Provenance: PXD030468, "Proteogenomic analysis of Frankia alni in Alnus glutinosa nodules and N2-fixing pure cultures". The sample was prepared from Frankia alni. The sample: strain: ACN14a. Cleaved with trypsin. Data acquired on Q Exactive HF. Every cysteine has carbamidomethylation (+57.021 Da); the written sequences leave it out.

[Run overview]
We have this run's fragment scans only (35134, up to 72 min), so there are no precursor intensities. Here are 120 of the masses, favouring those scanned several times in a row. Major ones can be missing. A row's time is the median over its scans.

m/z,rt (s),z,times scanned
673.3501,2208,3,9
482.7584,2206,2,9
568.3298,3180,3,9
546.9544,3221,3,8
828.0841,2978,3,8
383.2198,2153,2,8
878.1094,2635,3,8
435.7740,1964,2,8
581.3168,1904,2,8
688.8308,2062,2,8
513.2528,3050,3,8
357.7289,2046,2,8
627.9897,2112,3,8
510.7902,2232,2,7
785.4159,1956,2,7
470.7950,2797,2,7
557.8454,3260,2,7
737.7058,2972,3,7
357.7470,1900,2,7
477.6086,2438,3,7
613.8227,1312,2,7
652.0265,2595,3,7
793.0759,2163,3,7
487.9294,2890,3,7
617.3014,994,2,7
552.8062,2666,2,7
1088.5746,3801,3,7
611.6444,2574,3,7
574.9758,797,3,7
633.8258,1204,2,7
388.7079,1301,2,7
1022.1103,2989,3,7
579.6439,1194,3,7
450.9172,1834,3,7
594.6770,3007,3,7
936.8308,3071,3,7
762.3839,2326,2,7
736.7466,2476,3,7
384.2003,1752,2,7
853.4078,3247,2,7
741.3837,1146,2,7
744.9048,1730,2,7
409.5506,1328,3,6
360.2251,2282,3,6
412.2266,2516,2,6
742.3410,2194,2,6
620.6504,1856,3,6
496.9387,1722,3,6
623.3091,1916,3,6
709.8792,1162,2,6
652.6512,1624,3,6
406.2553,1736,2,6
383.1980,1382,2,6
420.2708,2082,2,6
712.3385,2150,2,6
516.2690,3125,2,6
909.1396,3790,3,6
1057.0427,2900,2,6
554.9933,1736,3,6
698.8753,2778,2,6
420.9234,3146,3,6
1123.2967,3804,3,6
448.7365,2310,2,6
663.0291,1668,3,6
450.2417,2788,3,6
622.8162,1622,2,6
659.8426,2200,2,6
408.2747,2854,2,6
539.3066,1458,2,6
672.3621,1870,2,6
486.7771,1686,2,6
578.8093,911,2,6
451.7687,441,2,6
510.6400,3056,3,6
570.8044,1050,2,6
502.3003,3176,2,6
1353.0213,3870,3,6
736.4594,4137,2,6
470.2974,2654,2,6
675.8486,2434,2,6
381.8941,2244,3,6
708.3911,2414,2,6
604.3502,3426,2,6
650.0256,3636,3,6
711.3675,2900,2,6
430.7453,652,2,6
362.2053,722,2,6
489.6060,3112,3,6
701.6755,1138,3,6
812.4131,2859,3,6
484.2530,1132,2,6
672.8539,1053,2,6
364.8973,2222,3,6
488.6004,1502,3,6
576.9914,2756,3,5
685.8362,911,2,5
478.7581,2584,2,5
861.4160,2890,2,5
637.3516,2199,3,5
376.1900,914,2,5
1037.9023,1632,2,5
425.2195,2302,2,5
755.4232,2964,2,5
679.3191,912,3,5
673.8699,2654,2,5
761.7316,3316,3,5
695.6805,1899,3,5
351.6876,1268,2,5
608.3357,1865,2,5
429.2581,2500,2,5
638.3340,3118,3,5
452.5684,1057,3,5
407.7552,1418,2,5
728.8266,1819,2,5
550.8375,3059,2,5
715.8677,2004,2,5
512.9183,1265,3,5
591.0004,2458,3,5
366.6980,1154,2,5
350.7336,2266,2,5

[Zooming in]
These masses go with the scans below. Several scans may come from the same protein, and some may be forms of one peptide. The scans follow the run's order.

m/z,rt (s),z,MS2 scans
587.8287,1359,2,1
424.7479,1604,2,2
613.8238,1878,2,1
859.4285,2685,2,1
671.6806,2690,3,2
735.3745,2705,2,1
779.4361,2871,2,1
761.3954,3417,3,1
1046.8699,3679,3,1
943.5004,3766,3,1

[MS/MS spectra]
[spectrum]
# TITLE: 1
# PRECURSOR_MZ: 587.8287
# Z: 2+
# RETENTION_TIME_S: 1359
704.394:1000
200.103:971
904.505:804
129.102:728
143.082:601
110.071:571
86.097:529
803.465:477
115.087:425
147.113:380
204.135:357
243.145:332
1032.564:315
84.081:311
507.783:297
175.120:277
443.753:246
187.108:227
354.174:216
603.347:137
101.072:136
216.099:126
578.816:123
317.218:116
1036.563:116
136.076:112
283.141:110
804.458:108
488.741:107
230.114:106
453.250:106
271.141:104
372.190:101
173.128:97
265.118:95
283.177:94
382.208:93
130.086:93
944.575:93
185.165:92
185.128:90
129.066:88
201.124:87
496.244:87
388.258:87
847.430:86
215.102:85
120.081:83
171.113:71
Best hit: AAGATVTNTALGK (90%)
From: Conserved membrane protein (FRAAL5770, Q0RDR4)
Identified fragments:
84.08,immonium K-NH3
86.10,immonium L/I
101.07,AG-CO internal
115.09,a(2)+
129.07,AG internal
129.10,y(1)-H2O+
130.09,y(1)-NH3+
143.08,b(2)+
147.11,y(1)+
171.11,LG internal
173.13,TV-CO internal
185.13,AL internal
187.11,y(2)-NH3+
200.10,b(3)+
201.12,TV internal
204.14,y(2)+
216.10,TN internal
230.11,GAT internal
243.15,a(4)+
271.14,b(4)+
317.22,y(3)+
354.17,b(5)-H2O+
372.19,b(5)+
388.26,y(4)+
443.75,y(9)-H2O++
453.25,b(6)-H2O+
507.78,y(11)-H2O++
578.82,parent-H2O++
603.35,y(6)+
704.39,y(7)+
803.47,y(8)+
904.51,y(9)+
1032.56,y(11)+

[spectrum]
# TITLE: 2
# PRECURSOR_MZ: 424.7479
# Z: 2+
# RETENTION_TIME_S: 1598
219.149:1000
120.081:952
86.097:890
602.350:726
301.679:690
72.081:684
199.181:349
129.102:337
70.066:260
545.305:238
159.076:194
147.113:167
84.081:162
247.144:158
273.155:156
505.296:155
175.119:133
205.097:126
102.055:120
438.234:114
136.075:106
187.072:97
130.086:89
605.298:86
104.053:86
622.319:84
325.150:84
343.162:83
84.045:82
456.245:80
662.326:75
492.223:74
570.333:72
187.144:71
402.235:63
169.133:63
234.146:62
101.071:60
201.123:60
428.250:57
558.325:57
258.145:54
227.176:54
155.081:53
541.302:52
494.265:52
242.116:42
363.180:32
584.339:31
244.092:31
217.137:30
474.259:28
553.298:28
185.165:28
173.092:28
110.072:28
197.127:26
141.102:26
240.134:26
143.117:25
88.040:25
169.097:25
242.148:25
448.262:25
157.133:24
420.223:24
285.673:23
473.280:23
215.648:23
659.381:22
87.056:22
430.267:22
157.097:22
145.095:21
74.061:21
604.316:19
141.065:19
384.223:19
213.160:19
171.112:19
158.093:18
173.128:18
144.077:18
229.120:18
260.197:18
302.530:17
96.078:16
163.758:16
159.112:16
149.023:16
Best hit: unidentified

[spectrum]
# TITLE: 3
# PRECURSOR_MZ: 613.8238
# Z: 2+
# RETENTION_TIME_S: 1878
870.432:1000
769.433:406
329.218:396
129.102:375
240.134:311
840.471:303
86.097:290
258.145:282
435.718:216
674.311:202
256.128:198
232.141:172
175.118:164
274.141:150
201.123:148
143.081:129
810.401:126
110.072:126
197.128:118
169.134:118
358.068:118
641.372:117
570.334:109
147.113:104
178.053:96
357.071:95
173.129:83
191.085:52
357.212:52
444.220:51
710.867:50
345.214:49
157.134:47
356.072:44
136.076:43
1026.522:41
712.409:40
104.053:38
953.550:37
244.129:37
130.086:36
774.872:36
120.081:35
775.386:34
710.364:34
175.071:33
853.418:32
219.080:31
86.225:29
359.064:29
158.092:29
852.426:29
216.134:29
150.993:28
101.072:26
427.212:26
Best hit: ISGVPVTEPDGR (99%)
From: Inosine-5'-monophosphate dehydrogenase (guaB, Q0RRL5)
Identified fragments:
86.10,immonium L/I
158.09,y(1)-NH3+
169.13,VP-CO internal
173.13,a(2)+
175.12,y(1)+
197.13,VP internal
201.12,b(2)+
232.14,y(2)+
240.13,b(3)-H2O+
244.13,SGV internal
258.15,b(3)+
329.22,a(4)+
357.21,b(4)+
435.72,y(8)++
444.22,y(4)+
674.31,y(6)+
852.43,y(8)-H2O+
870.43,y(8)+
1026.52,y(10)+

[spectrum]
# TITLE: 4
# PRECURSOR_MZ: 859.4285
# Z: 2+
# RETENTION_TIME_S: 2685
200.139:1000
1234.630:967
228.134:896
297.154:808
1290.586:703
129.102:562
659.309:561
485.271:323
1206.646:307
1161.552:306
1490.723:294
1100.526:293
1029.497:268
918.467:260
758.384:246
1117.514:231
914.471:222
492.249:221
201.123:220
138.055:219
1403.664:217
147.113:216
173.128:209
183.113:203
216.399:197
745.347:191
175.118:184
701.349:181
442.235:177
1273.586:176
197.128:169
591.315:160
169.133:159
Best hit: NLSIEDQAQQVDMVK (99%)
From: Inosine-5'-monophosphate dehydrogenase (guaB, Q0RRL5)
Identified fragments:
129.10,y(1)-H2O+
147.11,y(1)+
173.13,LS-CO internal
183.11,LS-H2O internal
200.14,a(2)+
201.12,LS internal
228.13,b(2)+
297.15,b(3)-H2O+
492.25,y(4)+
591.32,y(5)+
918.47,y(8)+
1029.50,y(9)-NH3+
1161.55,y(10)+
1290.59,y(11)+
1403.66,y(12)+
1490.72,y(13)+

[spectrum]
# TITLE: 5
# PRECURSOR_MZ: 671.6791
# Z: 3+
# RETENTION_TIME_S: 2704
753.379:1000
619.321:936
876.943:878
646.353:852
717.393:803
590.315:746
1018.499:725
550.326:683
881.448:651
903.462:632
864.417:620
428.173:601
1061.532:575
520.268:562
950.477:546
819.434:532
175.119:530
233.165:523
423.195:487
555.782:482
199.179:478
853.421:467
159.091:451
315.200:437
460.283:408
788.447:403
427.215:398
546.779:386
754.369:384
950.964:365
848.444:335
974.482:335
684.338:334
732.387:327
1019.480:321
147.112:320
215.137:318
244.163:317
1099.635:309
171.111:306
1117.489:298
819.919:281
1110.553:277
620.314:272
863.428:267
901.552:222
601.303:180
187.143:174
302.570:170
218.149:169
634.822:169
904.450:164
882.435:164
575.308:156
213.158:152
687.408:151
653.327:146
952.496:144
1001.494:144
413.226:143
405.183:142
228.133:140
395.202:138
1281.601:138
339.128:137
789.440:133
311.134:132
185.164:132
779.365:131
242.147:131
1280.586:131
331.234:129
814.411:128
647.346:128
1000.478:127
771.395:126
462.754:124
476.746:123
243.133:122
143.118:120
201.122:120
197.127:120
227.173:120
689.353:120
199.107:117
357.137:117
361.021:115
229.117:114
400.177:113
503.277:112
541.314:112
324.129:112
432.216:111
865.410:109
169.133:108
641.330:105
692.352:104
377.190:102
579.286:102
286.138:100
Best hit: EHGVPVIGDGGLQYSGDIAK isolated at M+1 (99%)
From: Inosine-5'-monophosphate dehydrogenase (guaB, Q0RRL5)
Identified fragments:
147.11,y(1)+
201.12,y(2)-NH3+
218.15,y(2)+
228.13,GGL internal
286.14,IGD internal
324.13,b(3)+
331.23,y(3)+
377.19,y(7)++
395.20,a(4)+
405.18,b(4)-H2O+
423.20,b(4)+
432.22,y(8)-H2O++
503.28,y(5)+
590.32,y(6)+
601.30,b(6)-H2O+
619.32,b(6)+
753.38,y(7)+
789.44,b(8)+
863.43,y(8)-H2O+
864.42,y(8)-NH3+
881.45,y(8)+
904.45,b(9)+
1000.48,b(11)-H2O+
1018.50,b(11)+

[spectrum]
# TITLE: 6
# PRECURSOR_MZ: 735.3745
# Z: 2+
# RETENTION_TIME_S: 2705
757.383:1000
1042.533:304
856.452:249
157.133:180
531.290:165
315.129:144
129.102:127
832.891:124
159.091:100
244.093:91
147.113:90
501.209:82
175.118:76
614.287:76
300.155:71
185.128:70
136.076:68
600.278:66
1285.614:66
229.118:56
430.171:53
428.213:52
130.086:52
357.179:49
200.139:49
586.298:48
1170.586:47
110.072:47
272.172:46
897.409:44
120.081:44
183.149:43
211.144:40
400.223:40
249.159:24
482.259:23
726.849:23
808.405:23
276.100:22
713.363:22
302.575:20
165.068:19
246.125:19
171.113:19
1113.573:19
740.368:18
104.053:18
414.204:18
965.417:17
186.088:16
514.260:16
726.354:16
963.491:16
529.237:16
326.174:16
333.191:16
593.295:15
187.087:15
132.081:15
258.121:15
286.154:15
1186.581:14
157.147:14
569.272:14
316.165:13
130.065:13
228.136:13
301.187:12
Best hit: AIDGAWVPEPTASR (99%)
From: Conserved membrane protein (FRAAL5770, Q0RDR4)
Identified fragments:
157.13,a(2)+
159.09,immonium W
175.12,y(1)+
185.13,b(2)+
229.12,ID internal
244.09,DGA internal
286.15,WV internal
300.16,b(3)+
316.17,y(3)-NH3+
333.19,y(3)+
357.18,b(4)+
428.21,b(5)+
430.17,DGAW internal
514.26,y(5)-NH3+
531.29,y(5)+
586.30,a(6)+
614.29,b(6)+
713.36,b(7)+
726.85,parent-NH3++
740.37,y(7)-NH3+
757.38,y(7)+
856.45,y(8)+
1042.53,y(9)+
1113.57,y(10)+
1170.59,y(11)+
1285.61,y(12)+

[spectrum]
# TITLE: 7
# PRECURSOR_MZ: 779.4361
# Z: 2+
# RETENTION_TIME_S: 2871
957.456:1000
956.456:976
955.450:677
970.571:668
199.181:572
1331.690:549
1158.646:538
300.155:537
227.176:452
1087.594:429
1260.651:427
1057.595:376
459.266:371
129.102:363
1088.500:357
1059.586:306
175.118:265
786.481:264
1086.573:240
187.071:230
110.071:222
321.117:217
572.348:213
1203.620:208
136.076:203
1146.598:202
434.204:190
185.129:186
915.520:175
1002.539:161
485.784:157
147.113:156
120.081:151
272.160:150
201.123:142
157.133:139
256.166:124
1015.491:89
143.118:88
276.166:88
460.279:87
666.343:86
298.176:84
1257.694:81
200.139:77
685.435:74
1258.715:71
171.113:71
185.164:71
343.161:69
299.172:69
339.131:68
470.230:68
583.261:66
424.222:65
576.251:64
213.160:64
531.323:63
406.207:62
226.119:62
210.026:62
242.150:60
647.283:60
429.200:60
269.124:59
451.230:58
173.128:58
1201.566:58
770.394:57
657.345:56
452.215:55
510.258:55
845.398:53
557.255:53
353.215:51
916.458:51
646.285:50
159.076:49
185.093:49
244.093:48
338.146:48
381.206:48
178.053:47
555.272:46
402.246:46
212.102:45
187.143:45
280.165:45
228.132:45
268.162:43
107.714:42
Best hit: LLAGGSGSETLLGGAVR (99%)
From: Zinc protease (FRAAL5752, Q0RDT2)
Identified fragments:
175.12,y(1)+
199.18,a(2)+
227.18,b(2)+
228.13,LGG internal
242.15,LAG internal
299.17,LAGG internal
402.25,y(4)+
459.27,y(5)+
572.35,y(6)+
657.35,y(15)-H2O++
666.34,y(15)++
685.44,y(7)+
786.48,y(8)+
915.52,y(9)+
1002.54,y(10)+
1059.59,y(11)+
1146.60,y(12)+
1203.62,y(13)+
1260.65,y(14)+
1331.69,y(15)+

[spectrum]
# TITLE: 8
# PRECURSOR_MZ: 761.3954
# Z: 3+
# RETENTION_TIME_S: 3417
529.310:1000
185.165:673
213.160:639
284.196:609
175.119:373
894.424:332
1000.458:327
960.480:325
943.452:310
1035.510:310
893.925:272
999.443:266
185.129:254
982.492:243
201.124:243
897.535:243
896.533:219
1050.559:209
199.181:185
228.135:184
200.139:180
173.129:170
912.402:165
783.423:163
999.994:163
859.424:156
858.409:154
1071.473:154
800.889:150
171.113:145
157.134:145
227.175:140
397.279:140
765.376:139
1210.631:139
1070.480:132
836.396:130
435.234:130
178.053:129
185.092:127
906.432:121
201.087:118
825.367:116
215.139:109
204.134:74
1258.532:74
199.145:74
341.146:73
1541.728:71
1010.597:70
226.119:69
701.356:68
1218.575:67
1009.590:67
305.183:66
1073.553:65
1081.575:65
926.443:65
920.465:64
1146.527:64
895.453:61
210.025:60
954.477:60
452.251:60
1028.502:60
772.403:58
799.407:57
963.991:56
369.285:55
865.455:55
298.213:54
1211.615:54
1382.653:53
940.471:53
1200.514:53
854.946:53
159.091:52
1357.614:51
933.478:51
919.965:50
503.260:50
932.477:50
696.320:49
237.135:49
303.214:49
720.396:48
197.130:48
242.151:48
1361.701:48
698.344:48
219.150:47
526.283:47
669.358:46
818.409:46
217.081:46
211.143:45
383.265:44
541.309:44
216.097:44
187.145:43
Best hit: VLALVADAFGDHLTSAGDPSAVR (99%)
From: Zinc protease (FRAAL5752, Q0RDT2)
Identified fragments:
157.13,LA-CO internal
171.11,VA internal
175.12,y(1)+
185.09,PS internal
185.13,LA internal
185.17,a(2)+
187.15,LT-CO internal
197.13,LT-H2O internal
213.16,b(2)+
215.14,LT internal
216.10,SAG internal
284.20,b(3)+
298.21,LAL internal
341.15,AGDP internal
369.29,a(4)+
397.28,b(4)+
529.31,y(5)+
701.36,y(7)+
765.38,y(15)++
772.40,y(8)+
800.89,y(16)++
858.41,y(17)++
859.42,y(9)+
893.93,y(18)++
894.42,y(18)++ isotope
943.45,y(19)++
960.48,y(10)+
999.99,y(20)++
1035.51,y(21)++
1073.55,y(11)+
1210.63,y(12)+
1382.65,y(14)+

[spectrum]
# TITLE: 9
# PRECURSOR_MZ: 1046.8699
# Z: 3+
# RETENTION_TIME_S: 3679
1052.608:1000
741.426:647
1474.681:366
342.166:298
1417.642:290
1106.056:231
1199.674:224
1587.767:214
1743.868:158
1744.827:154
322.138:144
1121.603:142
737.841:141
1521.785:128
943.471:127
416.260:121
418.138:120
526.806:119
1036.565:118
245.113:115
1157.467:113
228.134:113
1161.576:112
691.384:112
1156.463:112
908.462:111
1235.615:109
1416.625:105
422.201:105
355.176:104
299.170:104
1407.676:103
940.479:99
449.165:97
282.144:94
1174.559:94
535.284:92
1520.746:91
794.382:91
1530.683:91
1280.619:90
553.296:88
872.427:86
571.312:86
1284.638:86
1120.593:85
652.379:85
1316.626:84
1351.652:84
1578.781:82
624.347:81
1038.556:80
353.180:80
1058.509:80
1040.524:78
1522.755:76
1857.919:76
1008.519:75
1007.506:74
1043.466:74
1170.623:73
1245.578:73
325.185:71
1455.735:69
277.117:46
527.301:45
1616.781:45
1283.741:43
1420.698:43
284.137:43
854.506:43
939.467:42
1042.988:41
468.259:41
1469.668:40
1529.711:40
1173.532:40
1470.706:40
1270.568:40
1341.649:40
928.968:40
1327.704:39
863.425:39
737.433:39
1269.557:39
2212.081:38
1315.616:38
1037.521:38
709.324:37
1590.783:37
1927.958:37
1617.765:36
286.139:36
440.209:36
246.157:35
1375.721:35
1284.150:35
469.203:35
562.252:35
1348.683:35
Best hit: QVAASLVEQPWALGVIGPFDDHDFGAAVAR isolated at M+2 (75%); else QVAASLVEQ(+0.98)PWALGVIGPFDDHDFGAAVAR isolated at M+1 (20%)
A deamidated peptide is hard to tell from a heavier isotope of the unmodified one.
From: Zinc protease (FRAAL5752, Q0RDT2)
Identified fragments for the leading candidate:
228.13,b(2)+
246.16,y(2)+
282.14,b(3)-NH3+
299.17,b(3)+
353.18,b(4)-NH3+
355.18,PWA internal
416.26,y(4)+
440.21,b(5)-NH3+
468.26,PWAL internal
527.30,y(6)-NH3+
553.30,b(6)-NH3+
624.35,PWALGV internal
652.38,b(7)-NH3+
691.38,y(7)+
709.32,y(13)++
737.84,y(14)++
794.38,y(15)++
863.43,y(17)-H2O++
872.43,y(17)++
928.97,y(18)++
943.47,y(9)+
1040.52,parent-NH3+++
1058.51,y(10)+
1106.06,y(21)++
1161.58,y(22)-NH3++
1173.53,y(11)+
1284.15,y(24)++
1316.63,b(25)-H2O++
1375.72,b(13)-H2O+
1417.64,y(13)+
1474.68,y(14)+
1587.77,y(15)+
1743.87,y(17)+
1927.96,y(19)+

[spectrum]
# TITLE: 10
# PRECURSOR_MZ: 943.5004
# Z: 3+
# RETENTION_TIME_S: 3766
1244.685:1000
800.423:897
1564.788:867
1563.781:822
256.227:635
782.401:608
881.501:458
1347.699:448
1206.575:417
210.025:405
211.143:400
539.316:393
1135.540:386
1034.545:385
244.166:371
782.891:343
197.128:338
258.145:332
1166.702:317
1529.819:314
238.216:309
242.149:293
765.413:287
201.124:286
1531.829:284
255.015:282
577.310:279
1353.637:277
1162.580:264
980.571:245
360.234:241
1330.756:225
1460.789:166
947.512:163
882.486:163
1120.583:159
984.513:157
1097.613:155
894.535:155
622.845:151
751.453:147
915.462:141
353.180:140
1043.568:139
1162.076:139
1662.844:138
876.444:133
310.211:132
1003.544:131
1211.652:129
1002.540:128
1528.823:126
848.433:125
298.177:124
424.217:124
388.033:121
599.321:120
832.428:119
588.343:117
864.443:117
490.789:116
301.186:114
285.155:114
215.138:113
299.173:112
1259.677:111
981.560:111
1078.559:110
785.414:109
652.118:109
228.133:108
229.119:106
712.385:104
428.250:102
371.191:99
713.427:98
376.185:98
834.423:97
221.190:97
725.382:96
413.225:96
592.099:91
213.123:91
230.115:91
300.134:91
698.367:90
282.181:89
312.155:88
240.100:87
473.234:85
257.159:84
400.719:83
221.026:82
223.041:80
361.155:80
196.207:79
Best hit: no reliable match

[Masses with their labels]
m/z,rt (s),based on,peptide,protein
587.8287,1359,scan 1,AAGATVTNTALGK,Conserved membrane protein (Q0RDR4)
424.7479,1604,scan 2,no label,-
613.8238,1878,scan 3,ISGVPVTEPDGR,guaB
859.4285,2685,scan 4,NLSIEDQAQQVDMVK,guaB
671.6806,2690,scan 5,EHGVPVIGDGGLQYSGDIAK isolated at M+1,guaB
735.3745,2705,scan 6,AIDGAWVPEPTASR,Conserved membrane protein (Q0RDR4)
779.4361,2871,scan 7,LLAGGSGSETLLGGAVR,Zinc protease (Q0RDT2)
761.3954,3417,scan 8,VLALVADAFGDHLTSAGDPSAVR,Zinc protease (Q0RDT2)
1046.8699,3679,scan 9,QVAASLVEQPWALGVIGPFDDHDFGAAVAR isolated at M+2 (uncertain),Zinc protease (Q0RDT2)
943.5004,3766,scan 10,no label,-

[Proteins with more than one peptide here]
- Scans 1 and 6: 2 peptides of Conserved membrane protein (FRAAL5770, Q0RDR4). These scans cover residues 159-172 and 233-245 of its 316 residues.
- Scans 3, 4 and 5: 3 peptides of Inosine-5'-monophosphate dehydrogenase (guaB, Q0RRL5). These scans cover residues 83-97, 128-139 and 345-364 of its 510 residues.
- Scans 7, 8 and 9: 3 peptides of Zinc protease (FRAAL5752, Q0RDT2). These scans cover residues 36-52, 246-268 and 441-470 of its 470 residues.